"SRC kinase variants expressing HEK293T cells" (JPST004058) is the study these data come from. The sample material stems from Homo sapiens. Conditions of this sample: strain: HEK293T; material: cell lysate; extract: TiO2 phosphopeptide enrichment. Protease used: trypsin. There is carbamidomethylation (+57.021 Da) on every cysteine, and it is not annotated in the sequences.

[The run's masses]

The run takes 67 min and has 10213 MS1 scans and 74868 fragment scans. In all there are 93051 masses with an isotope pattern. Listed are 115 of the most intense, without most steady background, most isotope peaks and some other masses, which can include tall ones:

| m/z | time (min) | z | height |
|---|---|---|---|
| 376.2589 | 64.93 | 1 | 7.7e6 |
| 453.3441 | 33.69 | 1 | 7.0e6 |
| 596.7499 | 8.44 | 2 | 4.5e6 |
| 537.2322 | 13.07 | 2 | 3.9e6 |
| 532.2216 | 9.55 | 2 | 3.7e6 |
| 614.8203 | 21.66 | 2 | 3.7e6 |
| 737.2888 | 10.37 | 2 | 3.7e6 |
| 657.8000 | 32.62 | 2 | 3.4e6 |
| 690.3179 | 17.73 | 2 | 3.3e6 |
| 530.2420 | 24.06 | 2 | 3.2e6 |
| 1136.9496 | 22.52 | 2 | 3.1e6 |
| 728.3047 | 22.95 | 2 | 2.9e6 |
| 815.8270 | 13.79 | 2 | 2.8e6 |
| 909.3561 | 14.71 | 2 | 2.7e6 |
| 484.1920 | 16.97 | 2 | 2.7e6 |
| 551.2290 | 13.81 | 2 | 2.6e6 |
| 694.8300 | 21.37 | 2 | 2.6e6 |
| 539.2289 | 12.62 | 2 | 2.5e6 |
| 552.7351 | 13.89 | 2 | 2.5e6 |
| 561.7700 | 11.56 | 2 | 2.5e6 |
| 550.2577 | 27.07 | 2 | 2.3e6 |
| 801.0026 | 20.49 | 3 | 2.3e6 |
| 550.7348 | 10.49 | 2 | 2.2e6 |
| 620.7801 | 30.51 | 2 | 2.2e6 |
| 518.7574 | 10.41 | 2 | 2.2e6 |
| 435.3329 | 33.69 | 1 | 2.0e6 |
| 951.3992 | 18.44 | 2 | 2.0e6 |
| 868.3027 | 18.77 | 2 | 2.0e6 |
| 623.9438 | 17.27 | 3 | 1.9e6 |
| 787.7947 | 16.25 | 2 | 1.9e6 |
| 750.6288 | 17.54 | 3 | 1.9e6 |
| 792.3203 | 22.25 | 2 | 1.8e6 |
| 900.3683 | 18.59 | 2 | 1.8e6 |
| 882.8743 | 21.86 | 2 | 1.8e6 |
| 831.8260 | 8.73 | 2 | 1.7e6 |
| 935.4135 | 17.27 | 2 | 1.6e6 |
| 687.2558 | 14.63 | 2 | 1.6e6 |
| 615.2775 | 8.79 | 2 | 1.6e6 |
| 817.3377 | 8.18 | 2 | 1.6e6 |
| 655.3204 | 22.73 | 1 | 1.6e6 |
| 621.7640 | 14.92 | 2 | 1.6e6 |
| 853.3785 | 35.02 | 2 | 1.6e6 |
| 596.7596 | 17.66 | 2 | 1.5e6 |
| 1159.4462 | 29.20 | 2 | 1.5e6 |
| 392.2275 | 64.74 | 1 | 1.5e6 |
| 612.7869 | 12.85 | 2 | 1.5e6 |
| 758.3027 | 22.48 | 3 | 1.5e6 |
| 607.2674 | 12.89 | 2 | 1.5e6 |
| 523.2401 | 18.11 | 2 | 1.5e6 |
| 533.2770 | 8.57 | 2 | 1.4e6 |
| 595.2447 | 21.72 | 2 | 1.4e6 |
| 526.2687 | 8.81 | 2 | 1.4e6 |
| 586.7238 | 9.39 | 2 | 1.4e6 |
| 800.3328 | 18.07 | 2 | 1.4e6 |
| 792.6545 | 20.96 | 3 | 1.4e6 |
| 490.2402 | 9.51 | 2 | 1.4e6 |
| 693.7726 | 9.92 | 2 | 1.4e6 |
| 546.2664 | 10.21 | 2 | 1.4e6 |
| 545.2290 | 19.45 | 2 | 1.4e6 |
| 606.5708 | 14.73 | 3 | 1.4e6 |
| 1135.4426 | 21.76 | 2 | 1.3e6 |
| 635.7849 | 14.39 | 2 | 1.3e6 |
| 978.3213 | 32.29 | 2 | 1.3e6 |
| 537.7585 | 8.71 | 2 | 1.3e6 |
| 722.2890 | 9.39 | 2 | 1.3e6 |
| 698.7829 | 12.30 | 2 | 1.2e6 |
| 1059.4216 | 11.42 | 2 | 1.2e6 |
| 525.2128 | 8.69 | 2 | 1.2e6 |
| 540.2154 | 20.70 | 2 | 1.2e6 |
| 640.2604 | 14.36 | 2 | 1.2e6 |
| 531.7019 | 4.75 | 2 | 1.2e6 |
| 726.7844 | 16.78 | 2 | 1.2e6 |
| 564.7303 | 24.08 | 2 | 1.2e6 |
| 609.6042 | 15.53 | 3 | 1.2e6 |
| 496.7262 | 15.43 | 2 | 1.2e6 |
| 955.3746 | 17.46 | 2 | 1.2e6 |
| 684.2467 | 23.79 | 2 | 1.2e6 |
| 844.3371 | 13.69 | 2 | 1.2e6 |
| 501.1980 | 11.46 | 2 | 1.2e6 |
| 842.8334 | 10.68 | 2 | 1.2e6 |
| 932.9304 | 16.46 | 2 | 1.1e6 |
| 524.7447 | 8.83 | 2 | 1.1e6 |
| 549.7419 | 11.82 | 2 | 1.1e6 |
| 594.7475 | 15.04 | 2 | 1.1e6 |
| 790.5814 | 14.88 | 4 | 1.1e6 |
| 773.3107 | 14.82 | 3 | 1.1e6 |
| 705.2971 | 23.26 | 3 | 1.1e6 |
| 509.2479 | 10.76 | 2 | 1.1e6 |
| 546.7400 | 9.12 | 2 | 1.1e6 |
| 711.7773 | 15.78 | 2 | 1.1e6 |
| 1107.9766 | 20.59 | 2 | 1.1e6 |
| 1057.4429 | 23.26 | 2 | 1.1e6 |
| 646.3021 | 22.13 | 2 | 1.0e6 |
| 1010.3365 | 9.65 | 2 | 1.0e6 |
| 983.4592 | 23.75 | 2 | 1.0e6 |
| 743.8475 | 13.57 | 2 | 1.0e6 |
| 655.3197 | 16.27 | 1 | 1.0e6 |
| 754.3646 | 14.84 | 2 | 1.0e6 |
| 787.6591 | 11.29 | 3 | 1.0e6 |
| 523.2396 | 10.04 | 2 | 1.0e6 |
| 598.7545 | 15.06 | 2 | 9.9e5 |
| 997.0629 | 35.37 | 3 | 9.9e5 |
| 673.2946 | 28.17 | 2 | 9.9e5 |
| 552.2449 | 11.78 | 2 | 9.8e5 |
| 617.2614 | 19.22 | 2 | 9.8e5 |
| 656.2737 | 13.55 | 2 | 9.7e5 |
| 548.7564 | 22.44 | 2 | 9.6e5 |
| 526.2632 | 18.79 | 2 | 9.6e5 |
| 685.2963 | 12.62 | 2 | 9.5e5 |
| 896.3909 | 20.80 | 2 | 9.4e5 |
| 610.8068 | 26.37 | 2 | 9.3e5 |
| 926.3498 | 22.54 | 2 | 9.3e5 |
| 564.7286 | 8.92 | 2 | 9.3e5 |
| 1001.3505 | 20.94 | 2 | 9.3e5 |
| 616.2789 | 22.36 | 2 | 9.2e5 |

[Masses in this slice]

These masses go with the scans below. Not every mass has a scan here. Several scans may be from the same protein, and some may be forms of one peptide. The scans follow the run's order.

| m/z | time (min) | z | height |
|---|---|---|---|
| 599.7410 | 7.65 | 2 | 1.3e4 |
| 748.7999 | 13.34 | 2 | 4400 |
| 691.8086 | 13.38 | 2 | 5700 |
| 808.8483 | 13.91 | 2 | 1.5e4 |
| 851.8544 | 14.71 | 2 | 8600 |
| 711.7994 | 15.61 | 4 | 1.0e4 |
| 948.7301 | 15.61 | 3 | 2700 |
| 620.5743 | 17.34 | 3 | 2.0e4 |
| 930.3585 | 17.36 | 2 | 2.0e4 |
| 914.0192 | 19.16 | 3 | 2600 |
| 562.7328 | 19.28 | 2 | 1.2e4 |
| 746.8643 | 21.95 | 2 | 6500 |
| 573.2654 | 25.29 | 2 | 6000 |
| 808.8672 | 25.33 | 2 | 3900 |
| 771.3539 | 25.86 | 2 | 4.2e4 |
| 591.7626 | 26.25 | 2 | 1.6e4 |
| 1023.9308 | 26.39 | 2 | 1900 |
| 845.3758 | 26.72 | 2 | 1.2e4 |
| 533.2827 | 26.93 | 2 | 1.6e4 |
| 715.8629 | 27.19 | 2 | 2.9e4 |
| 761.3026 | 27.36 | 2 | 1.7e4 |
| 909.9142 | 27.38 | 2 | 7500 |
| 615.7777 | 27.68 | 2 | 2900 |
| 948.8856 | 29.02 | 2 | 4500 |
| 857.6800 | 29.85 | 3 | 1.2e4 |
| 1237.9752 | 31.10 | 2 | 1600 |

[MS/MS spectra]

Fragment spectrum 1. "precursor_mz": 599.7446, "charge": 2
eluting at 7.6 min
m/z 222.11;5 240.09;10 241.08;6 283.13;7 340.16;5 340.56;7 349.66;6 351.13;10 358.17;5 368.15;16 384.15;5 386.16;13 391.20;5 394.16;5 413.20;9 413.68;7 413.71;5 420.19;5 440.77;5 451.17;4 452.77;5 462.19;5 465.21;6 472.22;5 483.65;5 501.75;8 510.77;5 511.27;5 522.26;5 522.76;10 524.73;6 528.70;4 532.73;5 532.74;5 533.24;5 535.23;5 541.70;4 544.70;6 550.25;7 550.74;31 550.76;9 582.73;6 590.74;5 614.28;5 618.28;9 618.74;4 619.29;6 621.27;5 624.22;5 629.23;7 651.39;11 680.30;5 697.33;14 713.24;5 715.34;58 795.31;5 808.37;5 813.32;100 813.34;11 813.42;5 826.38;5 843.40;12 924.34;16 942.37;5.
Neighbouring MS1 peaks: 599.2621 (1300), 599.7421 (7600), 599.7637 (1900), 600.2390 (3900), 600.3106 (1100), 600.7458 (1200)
Interpretation: EQQPSS[+79.9663]ASER
Match confidence: moderate
Could also be: EQQPS[+79.9663]SASER, very low; EQQPSSAS[+79.9663]ER, very low
These differ only in where the modification sits.
Source protein: Nucleoprotein TPR (TPR, P12270)
Fragment ions for the first candidate:
b2-H2O: 240.09
b2-NH3: 241.08
a3: 358.17
b3-H2O: 368.15
b3: 386.16
y3: 391.20
y8-H2O^2: 462.19
b4-H2O: 465.21
y9^2: 535.23
precursor-H3PO4^2: 550.76
precursor-H2O^2: 590.74
y6-H3PO4: 618.28
y5: 629.23
y7-H3PO4: 715.34
y7-H2O: 795.31
y7: 813.32
y8-H3PO4: 843.40
y8-NH3: 924.34

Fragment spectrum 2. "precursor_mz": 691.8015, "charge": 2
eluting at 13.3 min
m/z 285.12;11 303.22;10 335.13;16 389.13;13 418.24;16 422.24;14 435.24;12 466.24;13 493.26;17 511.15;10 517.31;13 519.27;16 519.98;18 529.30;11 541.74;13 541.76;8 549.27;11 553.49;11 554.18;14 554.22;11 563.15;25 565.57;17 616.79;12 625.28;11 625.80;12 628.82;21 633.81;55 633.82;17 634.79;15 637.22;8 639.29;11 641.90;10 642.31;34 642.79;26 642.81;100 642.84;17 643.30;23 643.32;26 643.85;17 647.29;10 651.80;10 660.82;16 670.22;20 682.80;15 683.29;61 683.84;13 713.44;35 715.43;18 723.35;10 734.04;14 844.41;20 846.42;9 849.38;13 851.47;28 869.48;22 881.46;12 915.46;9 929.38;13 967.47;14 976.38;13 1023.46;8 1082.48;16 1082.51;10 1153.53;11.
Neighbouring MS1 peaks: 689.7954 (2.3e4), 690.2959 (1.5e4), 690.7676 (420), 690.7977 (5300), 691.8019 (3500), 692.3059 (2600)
Interpretation: DNADSS[+79.9663]PVVDKR
Match confidence: high
Could also be: DNADS[+79.9663]SPVVDKR, very low
These differ only in where the modification sits.
Source protein: Kinectin (KTN1, Q86UP2)
Fragment ions for the first candidate:
y2: 303.22
y3: 418.24
y8-H3PO4^2: 435.24
y4: 517.31
y9^2: 541.74
y11-H2O^2: 625.28
precursor-H3PO4^2: 642.81
precursor-H2O^2: 682.80
precursor-NH3^2: 683.29
y6: 713.44
y8-H3PO4: 869.48
y8: 967.47
y9: 1082.48
y10: 1153.53

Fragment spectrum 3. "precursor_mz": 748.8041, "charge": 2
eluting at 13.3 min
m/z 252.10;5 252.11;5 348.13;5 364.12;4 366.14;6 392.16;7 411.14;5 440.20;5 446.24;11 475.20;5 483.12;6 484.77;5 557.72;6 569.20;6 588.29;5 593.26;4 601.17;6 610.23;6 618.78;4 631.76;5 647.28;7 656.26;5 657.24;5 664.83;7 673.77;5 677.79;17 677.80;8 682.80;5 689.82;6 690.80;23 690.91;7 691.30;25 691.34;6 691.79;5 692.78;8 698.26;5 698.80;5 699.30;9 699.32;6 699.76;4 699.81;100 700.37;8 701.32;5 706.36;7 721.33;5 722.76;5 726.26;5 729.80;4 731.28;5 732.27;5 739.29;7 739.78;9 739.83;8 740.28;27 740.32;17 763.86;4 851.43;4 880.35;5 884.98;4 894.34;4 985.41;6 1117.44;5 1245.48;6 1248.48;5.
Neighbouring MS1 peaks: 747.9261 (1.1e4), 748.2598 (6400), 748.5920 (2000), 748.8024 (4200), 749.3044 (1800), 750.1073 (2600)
Interpretation: NHEAGTS[+79.9663]GCGIDAK
Match confidence: low
Could also be: NHEAGT[+79.9663]SGCGIDAK, very low
These differ only in where the modification sits.
Source protein: Centrosomal protein of 170 kDa (CEP170, Q5SW79), if the peptide is right
Fragment ions for the first candidate:
b2: 252.11
b3-NH3: 364.12
precursor-H3PO4^2: 699.81
precursor-H2O^2: 739.78
precursor-NH3^2: 740.28
y12: 1245.48

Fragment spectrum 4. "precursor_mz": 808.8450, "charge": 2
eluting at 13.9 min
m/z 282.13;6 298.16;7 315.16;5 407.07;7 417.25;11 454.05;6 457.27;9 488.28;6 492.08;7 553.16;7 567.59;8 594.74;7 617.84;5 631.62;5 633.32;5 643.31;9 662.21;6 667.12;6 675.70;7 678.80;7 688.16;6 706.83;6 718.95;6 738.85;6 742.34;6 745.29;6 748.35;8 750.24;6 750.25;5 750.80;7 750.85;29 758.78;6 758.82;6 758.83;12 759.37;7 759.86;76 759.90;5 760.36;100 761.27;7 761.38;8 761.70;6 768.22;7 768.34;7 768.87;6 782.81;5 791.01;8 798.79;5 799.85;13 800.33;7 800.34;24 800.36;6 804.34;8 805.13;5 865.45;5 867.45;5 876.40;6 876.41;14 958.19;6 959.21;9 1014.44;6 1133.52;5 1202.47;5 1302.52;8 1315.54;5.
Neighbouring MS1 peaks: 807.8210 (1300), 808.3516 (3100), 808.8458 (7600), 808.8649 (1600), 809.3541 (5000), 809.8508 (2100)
Interpretation: KADATSS[+79.9663]QDSELER
Match confidence: low
Could also be: KADATS[+79.9663]SQDSELER, very low; KADAT[+79.9663]SSQDSELER, very low
These differ only in where the modification sits.
Source protein: Protein phosphatase EYA3 (EYA3, Q99504)
Fragment ions for the first candidate:
b3: 315.16
y3: 417.25
y5: 633.32
b7-H3PO4: 643.31
y6: 748.35
precursor-H3PO4^2: 759.86
precursor-H3PO4^2 isotope: 760.36
precursor-H2O^2: 799.85
precursor-NH3^2: 800.33
precursor-H2O^2 isotope: 800.34
y7: 876.41
y10-H3PO4: 1133.52
y11: 1302.52

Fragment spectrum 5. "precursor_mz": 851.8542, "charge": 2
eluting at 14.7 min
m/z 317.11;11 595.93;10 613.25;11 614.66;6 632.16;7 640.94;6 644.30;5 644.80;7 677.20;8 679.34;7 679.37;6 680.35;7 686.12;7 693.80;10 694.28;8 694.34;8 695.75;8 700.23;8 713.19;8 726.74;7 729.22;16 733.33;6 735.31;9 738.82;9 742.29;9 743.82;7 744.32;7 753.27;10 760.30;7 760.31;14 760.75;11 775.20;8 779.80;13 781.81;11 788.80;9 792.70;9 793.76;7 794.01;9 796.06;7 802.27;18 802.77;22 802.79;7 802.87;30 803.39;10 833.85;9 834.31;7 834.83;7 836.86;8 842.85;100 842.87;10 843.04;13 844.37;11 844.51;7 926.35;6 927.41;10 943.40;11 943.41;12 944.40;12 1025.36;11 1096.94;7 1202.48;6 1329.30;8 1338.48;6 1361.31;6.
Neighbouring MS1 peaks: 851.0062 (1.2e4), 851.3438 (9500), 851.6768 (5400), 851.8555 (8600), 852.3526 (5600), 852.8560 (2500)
Interpretation: ESTPSEEPS[+79.9663]PPHNSK
Match confidence: very low
Could also be: ESTPSEEPSPPHNS[+79.9663]K, very low
These differ only in where the modification sits.
Source protein: Rho GTPase-activating protein 21 (ARHGAP21, Q5T5U3), if the peptide is right
Fragment ions for the first candidate:
b6-H2O: 613.25
y12-H3PO4^2: 644.30
y12-H3PO4^2 isotope: 644.80
y13-NH3^2: 735.31
b7-H2O: 742.29
y13^2: 743.82
y13^2 isotope: 744.32
b7: 760.30
precursor-H3PO4^2: 802.87
precursor-H2O^2: 842.85
y8: 943.41

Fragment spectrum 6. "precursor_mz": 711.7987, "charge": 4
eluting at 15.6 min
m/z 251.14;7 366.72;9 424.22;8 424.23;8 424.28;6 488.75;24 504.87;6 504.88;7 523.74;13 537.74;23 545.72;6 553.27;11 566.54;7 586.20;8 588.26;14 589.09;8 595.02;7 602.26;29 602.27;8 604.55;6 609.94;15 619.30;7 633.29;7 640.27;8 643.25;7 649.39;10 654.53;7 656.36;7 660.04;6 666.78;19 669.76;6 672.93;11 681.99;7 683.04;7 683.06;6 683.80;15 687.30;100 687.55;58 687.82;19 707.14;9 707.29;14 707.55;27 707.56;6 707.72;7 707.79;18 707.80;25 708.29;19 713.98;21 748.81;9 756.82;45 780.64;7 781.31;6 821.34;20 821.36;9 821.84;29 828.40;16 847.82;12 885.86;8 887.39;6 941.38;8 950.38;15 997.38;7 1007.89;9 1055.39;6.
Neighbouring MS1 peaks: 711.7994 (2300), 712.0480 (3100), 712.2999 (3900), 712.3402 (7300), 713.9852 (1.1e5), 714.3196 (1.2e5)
Interpretation: LHRIET[+79.9663]DEEESCDNAHGDANQPAR
Match confidence: high
Source protein: Remodeling and spacing factor 1 (RSF1, Q96T23)
Fragment ions:
b7-H3PO4^2: 424.22
b8-H3PO4^2: 488.75
y14^3: 504.88
b8^2: 537.74
b9-H3PO4^2: 553.27
b9^2: 602.26
y12^2: 633.29
b5: 649.39
y6: 656.36
b10^2: 666.78
b16^3: 672.93
precursor-H3PO4^4: 687.30
precursor-H3PO4^4 isotope: 687.55
precursor-H2O^4: 707.29
precursor-NH3^4: 707.55
precursor-NH3^4 isotope: 707.79
y14^2: 756.82
b12-H2O^2: 781.31
y15^2: 821.34
y15^2 isotope: 821.84
y8: 828.40
b13^2: 847.82
y16^2: 885.86
y17-H2O^2: 941.38
y17^2: 950.38
y18^2: 1007.89

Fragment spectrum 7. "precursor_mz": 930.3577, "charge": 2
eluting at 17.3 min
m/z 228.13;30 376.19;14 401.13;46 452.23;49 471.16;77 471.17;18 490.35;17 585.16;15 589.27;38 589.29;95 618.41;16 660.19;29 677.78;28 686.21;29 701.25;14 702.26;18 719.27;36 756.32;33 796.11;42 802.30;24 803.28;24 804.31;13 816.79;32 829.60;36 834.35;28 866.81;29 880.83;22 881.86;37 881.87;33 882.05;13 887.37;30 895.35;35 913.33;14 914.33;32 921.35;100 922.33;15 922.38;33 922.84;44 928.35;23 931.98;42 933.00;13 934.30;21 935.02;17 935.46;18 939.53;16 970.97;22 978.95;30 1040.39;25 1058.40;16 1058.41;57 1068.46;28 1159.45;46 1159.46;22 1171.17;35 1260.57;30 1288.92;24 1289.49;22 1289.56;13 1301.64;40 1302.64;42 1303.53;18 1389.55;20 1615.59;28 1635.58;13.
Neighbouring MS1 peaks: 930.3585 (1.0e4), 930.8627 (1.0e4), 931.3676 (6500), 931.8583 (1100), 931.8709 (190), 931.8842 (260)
Interpretation: VQY[+79.9663]TETEPY[+79.9663]HNYR
Match confidence: very high
Source protein: Zinc finger CCCH domain-containing protein 18 (ZC3H18, Q86VM9)
Fragment ions:
b2: 228.13
y3: 452.23
b3: 471.16
y4: 589.29
b5: 701.25
b6: 802.30
y11^2: 816.79
y12^2: 880.83
b7-H2O: 913.33
b7-NH3: 914.33
precursor-H2O^2: 921.35
y7-H2O: 1040.39
y7: 1058.41
y8: 1159.46
y10: 1389.55

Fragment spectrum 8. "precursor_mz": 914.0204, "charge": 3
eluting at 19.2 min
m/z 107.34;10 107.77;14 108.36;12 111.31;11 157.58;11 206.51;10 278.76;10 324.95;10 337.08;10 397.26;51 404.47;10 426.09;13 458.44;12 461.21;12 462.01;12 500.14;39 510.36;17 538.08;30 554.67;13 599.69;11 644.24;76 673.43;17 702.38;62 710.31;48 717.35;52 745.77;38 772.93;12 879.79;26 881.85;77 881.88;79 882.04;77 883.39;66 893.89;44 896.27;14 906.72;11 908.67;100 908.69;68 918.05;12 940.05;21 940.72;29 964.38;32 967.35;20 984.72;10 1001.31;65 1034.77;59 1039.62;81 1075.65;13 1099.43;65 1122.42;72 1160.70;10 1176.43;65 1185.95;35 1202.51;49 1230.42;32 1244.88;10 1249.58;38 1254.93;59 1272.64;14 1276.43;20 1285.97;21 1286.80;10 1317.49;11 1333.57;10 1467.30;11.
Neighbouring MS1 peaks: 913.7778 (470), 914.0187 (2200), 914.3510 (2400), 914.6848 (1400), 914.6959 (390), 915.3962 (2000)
Interpretation: GRSTDEY[+79.9663]SEADEEEEEEEGKPSR as its M+2 isotope
Match confidence: low
Could also be: PSGETAADSM[+15.9949]IPEEEDDEDDEDGGGR as its M+1 isotope, very low
Source protein: Remodeling and spacing factor 1 (RSF1, Q96T23), if the peptide is right
Fragment ions for the first candidate:
y15^2: 881.88
b10: 1176.43

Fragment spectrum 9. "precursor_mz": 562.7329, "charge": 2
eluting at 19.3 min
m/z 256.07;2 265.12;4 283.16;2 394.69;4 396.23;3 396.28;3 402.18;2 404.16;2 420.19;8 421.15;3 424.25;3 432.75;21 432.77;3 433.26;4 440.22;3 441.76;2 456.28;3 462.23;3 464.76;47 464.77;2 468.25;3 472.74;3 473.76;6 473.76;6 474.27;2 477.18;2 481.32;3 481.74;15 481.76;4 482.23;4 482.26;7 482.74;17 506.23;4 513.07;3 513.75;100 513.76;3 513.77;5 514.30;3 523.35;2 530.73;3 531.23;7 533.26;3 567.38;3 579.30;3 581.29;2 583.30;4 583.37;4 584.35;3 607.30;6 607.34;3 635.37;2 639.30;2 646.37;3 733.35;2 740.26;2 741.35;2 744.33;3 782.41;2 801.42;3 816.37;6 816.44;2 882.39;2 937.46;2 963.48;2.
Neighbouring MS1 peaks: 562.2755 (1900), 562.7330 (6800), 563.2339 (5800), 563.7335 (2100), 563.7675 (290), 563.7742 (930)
Interpretation: RGS[+79.9663]LLGS[+79.9663]M[+15.9949]K
Match confidence: very high
Source protein: Junctophilin-1 (JPH1, Q9HDC5)
Fragment ions:
b4-H3PO4: 396.23
y4-H3PO4: 420.19
b4-NH3: 477.18
precursor-H3PO4^2: 513.75
precursor-CH4SO^2: 530.73
a5: 579.30
b5: 607.30
y6-H3PO4: 646.37
b7-H3PO4: 733.35
y6: 744.33

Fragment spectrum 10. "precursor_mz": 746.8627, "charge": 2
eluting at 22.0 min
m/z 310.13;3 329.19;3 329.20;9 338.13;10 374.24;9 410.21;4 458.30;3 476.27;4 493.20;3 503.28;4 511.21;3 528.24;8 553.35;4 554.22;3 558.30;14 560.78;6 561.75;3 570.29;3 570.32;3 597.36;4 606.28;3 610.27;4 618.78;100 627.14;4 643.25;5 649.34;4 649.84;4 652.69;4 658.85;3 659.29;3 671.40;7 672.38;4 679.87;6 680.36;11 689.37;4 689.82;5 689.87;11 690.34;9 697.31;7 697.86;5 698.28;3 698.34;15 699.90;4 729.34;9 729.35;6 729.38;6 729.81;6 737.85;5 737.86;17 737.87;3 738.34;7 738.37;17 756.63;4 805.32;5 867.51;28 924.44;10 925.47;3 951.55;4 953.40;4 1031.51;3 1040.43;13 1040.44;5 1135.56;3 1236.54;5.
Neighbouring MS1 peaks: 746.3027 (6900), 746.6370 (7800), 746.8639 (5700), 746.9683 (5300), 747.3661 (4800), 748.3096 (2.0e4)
Interpretation: QQTST[+79.9663]PVLTQPGR
Match confidence: low
Could also be: QQTS[+79.9663]TPVLTQPGR, very low
These differ only in where the modification sits.
Source protein: Rho GTPase-activating protein 21 (ARHGAP21, Q5T5U3)
Fragment ions for the first candidate:
y3: 329.20
b5-H3PO4: 528.24
y5: 558.30
precursor-H3PO4^2: 697.86
precursor-H2O^2: 737.85
precursor-NH3^2: 738.34
b7-NH3: 805.32
y8: 867.51
y9-NH3: 1031.51
y10: 1135.56

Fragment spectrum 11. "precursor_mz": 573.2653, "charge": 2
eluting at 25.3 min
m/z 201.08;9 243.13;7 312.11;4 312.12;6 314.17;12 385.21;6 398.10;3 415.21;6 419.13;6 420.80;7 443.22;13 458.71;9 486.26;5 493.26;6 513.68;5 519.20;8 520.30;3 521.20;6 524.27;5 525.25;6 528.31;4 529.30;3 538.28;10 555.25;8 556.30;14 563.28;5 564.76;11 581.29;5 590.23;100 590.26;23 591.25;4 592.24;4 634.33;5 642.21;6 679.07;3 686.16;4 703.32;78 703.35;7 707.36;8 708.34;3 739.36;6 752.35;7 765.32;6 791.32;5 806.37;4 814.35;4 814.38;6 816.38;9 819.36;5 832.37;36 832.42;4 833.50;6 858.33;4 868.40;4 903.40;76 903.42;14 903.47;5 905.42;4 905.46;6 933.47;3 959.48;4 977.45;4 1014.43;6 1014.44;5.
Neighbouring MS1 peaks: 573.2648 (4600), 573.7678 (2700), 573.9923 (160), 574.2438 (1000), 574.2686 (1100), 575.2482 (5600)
Interpretation: LEAEIATY[+79.9663]R
Match confidence: very high
Source protein: Keratin, type I cytoskeletal 18 (KRT18, P05783) (or a close relative)
Fragment ions:
b2: 243.13
b3: 314.17
internal AEIA: 385.21
b4: 443.22
y3: 519.20
precursor-H3PO4^2: 524.27
a5: 528.31
b5-H2O: 538.28
b5: 556.30
precursor-NH3^2: 564.76
y4: 590.23
y5: 703.32
y6-H2O: 814.35
y6: 832.37
y7: 903.40
y8-H2O: 1014.43

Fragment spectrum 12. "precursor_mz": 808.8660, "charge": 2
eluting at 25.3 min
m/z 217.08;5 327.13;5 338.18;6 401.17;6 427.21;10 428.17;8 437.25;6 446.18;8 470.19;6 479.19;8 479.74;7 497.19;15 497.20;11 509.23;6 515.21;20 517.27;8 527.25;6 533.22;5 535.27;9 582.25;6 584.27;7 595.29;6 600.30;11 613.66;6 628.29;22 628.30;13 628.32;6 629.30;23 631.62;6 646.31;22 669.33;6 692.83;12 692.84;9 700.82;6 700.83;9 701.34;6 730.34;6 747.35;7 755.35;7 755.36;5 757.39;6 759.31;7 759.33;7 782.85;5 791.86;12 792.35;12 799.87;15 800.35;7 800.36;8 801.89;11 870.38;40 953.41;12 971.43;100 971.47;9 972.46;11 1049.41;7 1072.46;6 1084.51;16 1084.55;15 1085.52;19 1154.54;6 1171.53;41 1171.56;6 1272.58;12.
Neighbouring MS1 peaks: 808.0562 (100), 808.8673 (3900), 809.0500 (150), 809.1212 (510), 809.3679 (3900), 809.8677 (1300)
Interpretation: DTQTSITDSCAVYR
Match confidence: very high
Source protein: Signal recognition particle receptor subunit beta (SRPRB, Q9Y5M8)
Fragment ions:
b3-H2O: 327.13
y2: 338.18
b4-H2O: 428.17
y3: 437.25
b4: 446.18
b5-H2O: 515.21
b5: 533.22
b6-H2O: 628.29
b6: 646.31
y12^2: 700.83
b7: 747.35
y6: 755.35
precursor-H2O^2: 799.87
precursor-NH3^2: 800.35
y7: 870.38
y8-H2O: 953.41
y8: 971.43
y9: 1084.51
y10-NH3: 1154.54
y10: 1171.53
y11: 1272.58

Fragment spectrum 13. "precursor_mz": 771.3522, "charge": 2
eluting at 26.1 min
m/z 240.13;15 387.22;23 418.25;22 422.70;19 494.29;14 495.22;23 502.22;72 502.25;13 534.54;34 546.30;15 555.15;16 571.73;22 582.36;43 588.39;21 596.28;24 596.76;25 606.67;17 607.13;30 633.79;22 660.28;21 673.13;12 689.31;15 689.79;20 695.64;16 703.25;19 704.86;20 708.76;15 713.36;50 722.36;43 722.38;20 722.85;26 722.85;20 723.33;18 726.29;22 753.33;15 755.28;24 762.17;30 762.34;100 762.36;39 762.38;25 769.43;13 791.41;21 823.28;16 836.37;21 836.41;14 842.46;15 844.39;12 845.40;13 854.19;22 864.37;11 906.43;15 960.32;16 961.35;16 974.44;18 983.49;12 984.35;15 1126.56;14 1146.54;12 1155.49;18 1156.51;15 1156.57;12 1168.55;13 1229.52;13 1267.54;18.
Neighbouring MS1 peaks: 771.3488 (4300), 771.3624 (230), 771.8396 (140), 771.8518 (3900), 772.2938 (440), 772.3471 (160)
Interpretation: not identified

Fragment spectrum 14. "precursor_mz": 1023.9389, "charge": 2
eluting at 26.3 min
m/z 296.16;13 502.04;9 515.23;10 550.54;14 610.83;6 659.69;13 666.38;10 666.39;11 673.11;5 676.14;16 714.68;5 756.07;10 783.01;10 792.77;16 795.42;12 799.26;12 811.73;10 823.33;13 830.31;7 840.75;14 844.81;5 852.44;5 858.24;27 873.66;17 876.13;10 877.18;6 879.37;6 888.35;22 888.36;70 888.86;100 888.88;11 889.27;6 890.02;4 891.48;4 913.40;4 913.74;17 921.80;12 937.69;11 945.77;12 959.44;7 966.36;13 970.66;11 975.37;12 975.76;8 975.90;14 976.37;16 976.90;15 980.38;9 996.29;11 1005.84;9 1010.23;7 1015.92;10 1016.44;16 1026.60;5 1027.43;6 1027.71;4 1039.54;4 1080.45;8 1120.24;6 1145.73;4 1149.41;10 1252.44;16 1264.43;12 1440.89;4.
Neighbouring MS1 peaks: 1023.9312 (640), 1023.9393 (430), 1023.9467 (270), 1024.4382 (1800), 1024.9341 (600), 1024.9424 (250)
Interpretation: TAVPPLSEGDGY[+79.9663]SSENTSR
Match confidence: very low
Could also be: TAVPPLSEGDGYSS[+79.9663]ENTSR, very low; TAVPPLSEGDGYSSENTS[+79.9663]R, very low; TAVPPLSEGDGYS[+79.9663]SENTSR, very low
These differ only in where the modification sits.
Source protein: Histone-lysine N-methyltransferase SETD2 (SETD2, Q9BYW2), if the peptide is right
Fragment ions for the first candidate:
b7: 666.38
b8: 795.42
b9: 852.44
y16^2: 888.36
y16^2 isotope: 888.86
y11: 1252.44

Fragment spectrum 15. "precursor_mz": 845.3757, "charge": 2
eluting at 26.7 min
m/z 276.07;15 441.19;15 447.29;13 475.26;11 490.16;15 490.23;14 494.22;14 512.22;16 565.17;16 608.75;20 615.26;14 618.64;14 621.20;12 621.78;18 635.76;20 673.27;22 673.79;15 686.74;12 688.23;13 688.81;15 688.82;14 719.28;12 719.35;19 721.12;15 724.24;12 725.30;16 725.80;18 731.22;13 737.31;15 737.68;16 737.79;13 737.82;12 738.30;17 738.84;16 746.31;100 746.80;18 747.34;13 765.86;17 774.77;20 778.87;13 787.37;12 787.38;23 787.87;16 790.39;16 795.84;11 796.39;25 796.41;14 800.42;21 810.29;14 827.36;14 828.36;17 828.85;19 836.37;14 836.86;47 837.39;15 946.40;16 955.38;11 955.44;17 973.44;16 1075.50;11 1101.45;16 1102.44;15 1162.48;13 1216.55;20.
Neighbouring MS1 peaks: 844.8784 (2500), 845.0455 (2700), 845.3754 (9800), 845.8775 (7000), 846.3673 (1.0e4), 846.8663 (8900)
Interpretation: VVFENEQDNS[+79.9663]SLTK
Match confidence: low
Could also be: VVFENEQDNSS[+79.9663]LTK, very low; VVFENEQDNSSLT[+79.9663]K, very low
These differ only in where the modification sits.
Source protein: Bridge-like lipid transfer protein family member 1 (BLTP1, Q2LD37)
Fragment ions for the first candidate:
b4: 475.26
internal VFEN: 490.23
y5: 615.26
y12-H2O^2: 737.31
y12-NH3^2: 737.79
y12^2: 746.31
y13^2: 795.84
precursor-H3PO4^2: 796.39
precursor-H2O^2: 836.37
precursor-NH3^2: 836.86
y8-NH3: 955.38
y9: 1101.45

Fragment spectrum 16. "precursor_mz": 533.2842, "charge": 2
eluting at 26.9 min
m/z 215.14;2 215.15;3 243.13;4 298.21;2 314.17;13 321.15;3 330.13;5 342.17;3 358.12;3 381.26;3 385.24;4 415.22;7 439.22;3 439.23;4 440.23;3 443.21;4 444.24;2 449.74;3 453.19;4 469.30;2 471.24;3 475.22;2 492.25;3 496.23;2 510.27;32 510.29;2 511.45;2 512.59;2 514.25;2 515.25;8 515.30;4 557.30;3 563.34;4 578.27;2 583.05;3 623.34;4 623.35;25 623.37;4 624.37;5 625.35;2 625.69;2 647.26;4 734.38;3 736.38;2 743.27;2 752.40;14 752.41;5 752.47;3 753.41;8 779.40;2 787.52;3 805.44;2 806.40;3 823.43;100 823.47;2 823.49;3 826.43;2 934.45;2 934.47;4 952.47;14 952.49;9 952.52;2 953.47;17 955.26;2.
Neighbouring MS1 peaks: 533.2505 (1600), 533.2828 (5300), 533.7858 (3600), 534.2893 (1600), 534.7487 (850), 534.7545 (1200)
Compared with scan 11, the neutral mass is about 79.96 Da lighter. The peaks in common include that scan's b2, b3 and b4. Moved by the same mass: that scan's y3 to 439.23, y4 to 510.27, y5 to 623.35, y6 to 752.40, y7 to 823.43.
Interpretation: LEAEIATYR
Match confidence: very high
Source protein: Keratin, type I cytoskeletal 18 (KRT18, P05783) (or a close relative)
Fragment ions:
a2: 215.14
b2: 243.13
b3: 314.17
y2-NH3: 321.15
internal EAE: 330.13
a4: 415.22
y3: 439.23
b4: 443.21
y4-H2O: 492.25
y4: 510.27
y5: 623.35
y6-H2O: 734.38
y6: 752.40
y7-NH3: 806.40
y7: 823.43
y8-H2O: 934.47
y8: 952.47

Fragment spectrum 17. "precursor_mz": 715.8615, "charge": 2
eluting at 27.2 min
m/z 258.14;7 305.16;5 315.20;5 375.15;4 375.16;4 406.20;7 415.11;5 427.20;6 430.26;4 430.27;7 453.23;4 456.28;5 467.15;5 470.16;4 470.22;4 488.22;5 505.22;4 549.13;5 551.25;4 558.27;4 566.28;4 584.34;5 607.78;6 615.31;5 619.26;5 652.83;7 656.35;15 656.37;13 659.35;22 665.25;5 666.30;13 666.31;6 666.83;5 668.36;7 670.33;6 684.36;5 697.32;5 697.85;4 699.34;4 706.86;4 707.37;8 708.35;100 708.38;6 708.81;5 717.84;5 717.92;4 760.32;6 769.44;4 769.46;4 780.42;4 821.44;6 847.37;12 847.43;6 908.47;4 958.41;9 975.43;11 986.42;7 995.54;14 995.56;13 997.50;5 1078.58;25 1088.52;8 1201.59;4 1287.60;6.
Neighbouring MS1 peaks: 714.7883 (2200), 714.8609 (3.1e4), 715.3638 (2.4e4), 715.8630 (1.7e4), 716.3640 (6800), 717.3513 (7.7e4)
Interpretation: TQLLQDVQDENK
Match confidence: high
Source protein: Kinectin (KTN1, Q86UP2)
Fragment ions:
a3: 315.20
b4: 456.28
y8^2: 488.22
y4: 505.22
b5: 584.34
precursor-H2O^2: 706.86
b7-H2O: 780.42
y7: 847.37
b8-H2O: 908.47
y8-NH3: 958.41
y8: 975.43
y9: 1088.52
y10: 1201.59

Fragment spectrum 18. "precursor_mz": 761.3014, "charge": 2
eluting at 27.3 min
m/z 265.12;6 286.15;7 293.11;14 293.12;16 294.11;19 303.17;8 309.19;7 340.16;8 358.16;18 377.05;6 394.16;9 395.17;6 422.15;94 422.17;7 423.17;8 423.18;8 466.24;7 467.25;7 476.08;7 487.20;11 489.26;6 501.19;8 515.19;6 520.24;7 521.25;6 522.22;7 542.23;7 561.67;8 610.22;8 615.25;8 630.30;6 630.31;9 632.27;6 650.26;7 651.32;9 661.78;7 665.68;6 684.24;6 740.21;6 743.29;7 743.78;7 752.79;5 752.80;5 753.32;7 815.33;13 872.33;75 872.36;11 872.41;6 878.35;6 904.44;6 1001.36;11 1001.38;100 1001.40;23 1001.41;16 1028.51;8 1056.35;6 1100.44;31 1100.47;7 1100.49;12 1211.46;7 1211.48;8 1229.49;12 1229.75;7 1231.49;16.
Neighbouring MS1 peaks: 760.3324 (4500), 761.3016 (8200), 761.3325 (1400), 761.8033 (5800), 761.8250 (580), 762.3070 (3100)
Interpretation: YEEVEY[+79.9663]YYQR
Match confidence: moderate
Could also be: YEEVEYY[+79.9663]YQR, very low
These differ only in where the modification sits.
Source protein: Isoform N of Kinesin light chain 1 (KLC1, Q07866-6) (or a close relative)
Fragment ions for the first candidate:
a2: 265.12
y2-NH3: 286.15
b2: 293.12
y2: 303.17
internal EEV: 358.16
a3: 394.16
b3: 422.15
y3: 466.24
internal EEVE: 487.20
y6^2: 501.19
y8^2: 615.25
b5: 650.26
precursor-NH3^2: 752.79
y5: 872.33
y6: 1001.38
b7: 1056.35
y7: 1100.44
y8-H2O: 1211.48
y8: 1229.49

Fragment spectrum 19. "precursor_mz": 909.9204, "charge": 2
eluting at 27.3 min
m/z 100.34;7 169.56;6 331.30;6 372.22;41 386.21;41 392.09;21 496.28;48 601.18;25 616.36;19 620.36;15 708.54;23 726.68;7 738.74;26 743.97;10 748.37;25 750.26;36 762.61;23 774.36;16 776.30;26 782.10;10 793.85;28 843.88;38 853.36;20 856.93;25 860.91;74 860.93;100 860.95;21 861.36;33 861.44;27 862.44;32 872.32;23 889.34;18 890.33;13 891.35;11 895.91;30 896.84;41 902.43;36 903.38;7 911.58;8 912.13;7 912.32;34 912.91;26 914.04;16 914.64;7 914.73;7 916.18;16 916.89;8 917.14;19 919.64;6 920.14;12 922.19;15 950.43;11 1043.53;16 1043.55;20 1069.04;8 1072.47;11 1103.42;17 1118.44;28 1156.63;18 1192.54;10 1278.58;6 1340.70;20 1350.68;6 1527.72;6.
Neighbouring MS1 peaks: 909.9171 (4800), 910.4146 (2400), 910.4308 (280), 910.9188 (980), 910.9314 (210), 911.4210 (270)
Interpretation: S[+79.9663]HSSPSLNPDTSPITAK
Match confidence: moderate
Could also be: SHS[+79.9663]SPSLNPDTSPITAK, very low
These differ only in where the modification sits.
Source protein: PH and SEC7 domain-containing protein 3 (PSD3, Q9NYI0)
Fragment ions for the first candidate:
b3: 392.09
y6: 616.36
b7: 776.30
precursor-H3PO4^2: 860.93
b8-H2O: 872.32
b8: 890.33
y10: 1043.53
y11: 1156.63
b12-H3PO4: 1192.54
y13: 1340.70

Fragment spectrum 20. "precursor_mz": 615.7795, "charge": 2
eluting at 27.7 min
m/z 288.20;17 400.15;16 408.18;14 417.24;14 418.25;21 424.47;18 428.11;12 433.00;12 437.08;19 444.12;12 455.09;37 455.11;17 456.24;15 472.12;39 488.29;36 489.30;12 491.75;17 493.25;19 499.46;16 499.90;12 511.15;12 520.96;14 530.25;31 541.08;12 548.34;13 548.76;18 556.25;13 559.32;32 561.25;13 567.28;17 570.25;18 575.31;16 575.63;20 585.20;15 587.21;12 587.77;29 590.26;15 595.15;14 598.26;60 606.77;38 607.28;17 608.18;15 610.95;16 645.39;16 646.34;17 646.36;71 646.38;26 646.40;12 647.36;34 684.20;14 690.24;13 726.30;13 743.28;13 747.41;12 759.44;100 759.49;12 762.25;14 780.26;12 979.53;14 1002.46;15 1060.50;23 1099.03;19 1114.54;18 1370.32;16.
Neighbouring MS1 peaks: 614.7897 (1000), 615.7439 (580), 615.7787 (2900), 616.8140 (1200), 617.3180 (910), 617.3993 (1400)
Interpretation: GNGY[+79.9663]ISAAELR
Match confidence: very high
Source protein: Calmodulin-1 (CALM1, P0DP23)
Fragment ions:
y2: 288.20
y3: 417.24
a4: 444.12
b4-NH3: 455.09
b4: 472.12
y4: 488.29
y9^2: 530.25
y5: 559.32
b5: 585.20
precursor-H2O^2: 606.77
y6: 646.36
b7: 743.28
y7: 759.44
y8: 1002.46

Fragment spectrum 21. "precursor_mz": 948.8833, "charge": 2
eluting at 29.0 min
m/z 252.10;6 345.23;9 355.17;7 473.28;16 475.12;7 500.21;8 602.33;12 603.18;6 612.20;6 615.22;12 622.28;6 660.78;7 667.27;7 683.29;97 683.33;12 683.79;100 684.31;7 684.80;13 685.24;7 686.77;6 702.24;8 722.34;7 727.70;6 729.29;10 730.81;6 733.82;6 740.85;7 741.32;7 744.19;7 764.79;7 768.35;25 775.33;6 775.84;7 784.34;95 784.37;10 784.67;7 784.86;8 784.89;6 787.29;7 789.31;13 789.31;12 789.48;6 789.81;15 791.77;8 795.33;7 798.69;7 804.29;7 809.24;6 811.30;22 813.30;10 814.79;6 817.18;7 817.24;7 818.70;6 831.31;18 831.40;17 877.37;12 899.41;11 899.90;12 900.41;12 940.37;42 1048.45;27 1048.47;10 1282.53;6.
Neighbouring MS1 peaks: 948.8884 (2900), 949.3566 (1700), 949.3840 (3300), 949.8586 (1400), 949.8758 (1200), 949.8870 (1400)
Interpretation: SGQVY[+79.9663]SFGCNDEGALGR
Match confidence: high
Source protein: Regulator of chromosome condensation (RCC1, P18754)
Fragment ions:
y3: 345.23
y5: 473.28
y6: 602.33
b5: 615.22
b6: 702.24
b7-H2O: 831.31
y8: 831.40
precursor-H3PO4^2: 899.90
precursor-NH3^2: 940.37
y10: 1048.45
y12: 1282.53

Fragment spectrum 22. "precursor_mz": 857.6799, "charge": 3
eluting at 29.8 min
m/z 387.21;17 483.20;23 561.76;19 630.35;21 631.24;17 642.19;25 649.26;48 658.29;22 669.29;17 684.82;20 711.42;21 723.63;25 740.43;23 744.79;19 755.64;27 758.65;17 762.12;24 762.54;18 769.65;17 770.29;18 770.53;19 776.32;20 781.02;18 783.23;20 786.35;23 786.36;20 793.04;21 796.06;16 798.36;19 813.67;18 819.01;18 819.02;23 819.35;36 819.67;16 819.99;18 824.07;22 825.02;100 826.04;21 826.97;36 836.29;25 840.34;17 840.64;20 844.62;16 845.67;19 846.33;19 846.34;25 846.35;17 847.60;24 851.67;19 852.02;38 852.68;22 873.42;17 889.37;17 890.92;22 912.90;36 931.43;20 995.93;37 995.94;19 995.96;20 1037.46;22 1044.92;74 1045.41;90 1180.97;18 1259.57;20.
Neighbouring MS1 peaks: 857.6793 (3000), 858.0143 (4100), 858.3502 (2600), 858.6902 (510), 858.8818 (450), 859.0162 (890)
Interpretation: LSTT[+79.9663]PS[+79.9663]PTSS[+79.9663]LHEDGVEDFRR
Match confidence: very low
Could also be: LSTT[+79.9663]PS[+79.9663]PTS[+79.9663]SLHEDGVEDFRR, very low; LS[+79.9663]TTPS[+79.9663]PTSS[+79.9663]LHEDGVEDFRR, very low; LS[+79.9663]TTPS[+79.9663]PTS[+79.9663]SLHEDGVEDFRR, very low
These differ only in where the modification sits.
Source protein: TOX high mobility group box family member 4 (TOX4, O94842), if the peptide is right
Fragment ions for the first candidate:
y9^2: 561.76
b6-H3PO4: 649.26
y20^3: 819.99
precursor-H3PO4^3: 825.02
precursor-H2O^3: 851.67
y15^2: 912.90
y17-H3PO4^2: 995.94
y17^2: 1044.92
y10: 1259.57

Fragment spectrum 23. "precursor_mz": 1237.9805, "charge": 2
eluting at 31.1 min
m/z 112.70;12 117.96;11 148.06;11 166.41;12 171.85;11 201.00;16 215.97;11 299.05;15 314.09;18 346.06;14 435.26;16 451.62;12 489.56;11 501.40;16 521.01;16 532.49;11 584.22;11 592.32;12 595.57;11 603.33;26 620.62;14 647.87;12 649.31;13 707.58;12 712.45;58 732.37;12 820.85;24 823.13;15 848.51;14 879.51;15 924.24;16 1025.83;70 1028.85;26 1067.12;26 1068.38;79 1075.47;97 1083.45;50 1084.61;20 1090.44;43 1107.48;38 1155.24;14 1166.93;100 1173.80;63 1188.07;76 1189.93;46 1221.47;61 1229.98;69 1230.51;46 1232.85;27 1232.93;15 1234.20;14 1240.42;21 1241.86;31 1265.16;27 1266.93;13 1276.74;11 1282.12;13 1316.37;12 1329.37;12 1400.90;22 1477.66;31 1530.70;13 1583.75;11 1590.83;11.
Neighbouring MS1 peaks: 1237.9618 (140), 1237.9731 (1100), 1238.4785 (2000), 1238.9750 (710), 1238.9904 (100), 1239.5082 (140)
Interpretation: HSSY[+79.9663]PAGTEDDEGMGEEPSPFR
Match confidence: low
Could also be: HSS[+79.9663]YPAGTEDDEGMGEEPSPFR, very low
These differ only in where the modification sits.
Source protein: Bcl2-associated agonist of cell death (BAD, Q92934), if the peptide is right
Fragment ions for the first candidate:
y5: 603.33
y6: 732.37
b19^2: 1028.85
b20-H2O^2: 1068.38
b11: 1240.42

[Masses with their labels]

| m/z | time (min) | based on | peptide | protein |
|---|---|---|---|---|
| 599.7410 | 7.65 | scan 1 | EQQPSS[+79.9663]ASER (site uncertain) | TPR |
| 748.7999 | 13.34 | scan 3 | NHEAGTS[+79.9663]GCGIDAK (only a guess) | CEP170, if the peptide is right |
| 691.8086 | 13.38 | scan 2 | DNADSS[+79.9663]PVVDKR (site uncertain) | KTN1 |
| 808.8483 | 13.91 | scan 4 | KADATSS[+79.9663]QDSELER (site uncertain) | EYA3 |
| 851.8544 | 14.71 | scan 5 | ESTPSEEPS[+79.9663]PPHNSK (only a guess) | ARHGAP21, if the peptide is right |
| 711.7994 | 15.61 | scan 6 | LHRIET[+79.9663]DEEESCDNAHGDANQPAR | RSF1 |
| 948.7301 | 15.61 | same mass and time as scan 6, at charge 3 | LHRIET[+79.9663]DEEESCDNAHGDANQPAR | RSF1 |
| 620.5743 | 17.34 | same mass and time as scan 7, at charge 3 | VQY[+79.9663]TETEPY[+79.9663]HNYR | ZC3H18 |
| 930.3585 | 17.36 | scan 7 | VQY[+79.9663]TETEPY[+79.9663]HNYR | ZC3H18 |
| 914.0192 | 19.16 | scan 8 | GRSTDEY[+79.9663]SEADEEEEEEEGKPSR as its M+2 isotope (only a guess) | RSF1, if the peptide is right |
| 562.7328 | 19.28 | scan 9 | RGS[+79.9663]LLGS[+79.9663]M[+15.9949]K | JPH1 |
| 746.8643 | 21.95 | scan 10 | QQTST[+79.9663]PVLTQPGR (site uncertain) | ARHGAP21 |
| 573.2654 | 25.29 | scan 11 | LEAEIATY[+79.9663]R | KRT18 (or a close relative) |
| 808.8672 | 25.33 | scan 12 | DTQTSITDSCAVYR | SRPRB |
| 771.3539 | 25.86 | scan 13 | unknown | - |
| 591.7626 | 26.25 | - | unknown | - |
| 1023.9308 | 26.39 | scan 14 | TAVPPLSEGDGY[+79.9663]SSENTSR (only a guess) | SETD2, if the peptide is right |
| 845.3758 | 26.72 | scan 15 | VVFENEQDNS[+79.9663]SLTK (site uncertain) | BLTP1 |
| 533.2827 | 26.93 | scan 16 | LEAEIATYR | KRT18 (or a close relative) |
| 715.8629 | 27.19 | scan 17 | TQLLQDVQDENK | KTN1 |
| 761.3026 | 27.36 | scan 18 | YEEVEY[+79.9663]YYQR (site uncertain) | KLC1 (or a close relative) |
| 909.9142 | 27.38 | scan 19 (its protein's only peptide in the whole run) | S[+79.9663]HSSPSLNPDTSPITAK (site uncertain) | PSD3 (rests on one peptide) |
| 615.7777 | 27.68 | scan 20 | GNGY[+79.9663]ISAAELR | CALM1 |
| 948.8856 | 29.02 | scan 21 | SGQVY[+79.9663]SFGCNDEGALGR | RCC1 |
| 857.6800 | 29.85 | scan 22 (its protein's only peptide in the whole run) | LSTT[+79.9663]PS[+79.9663]PTSS[+79.9663]LHEDGVEDFRR (only a guess) | TOX4, if the peptide is right (rests on one peptide) |
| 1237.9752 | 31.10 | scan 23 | HSSY[+79.9663]PAGTEDDEGMGEEPSPFR (only a guess) | BAD, if the peptide is right |

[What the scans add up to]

- Scans 2 and 17: 2 peptides of Kinectin (KTN1, Q86UP2). These scans cover residues 238-249 and 960-971 of its 1357 residues.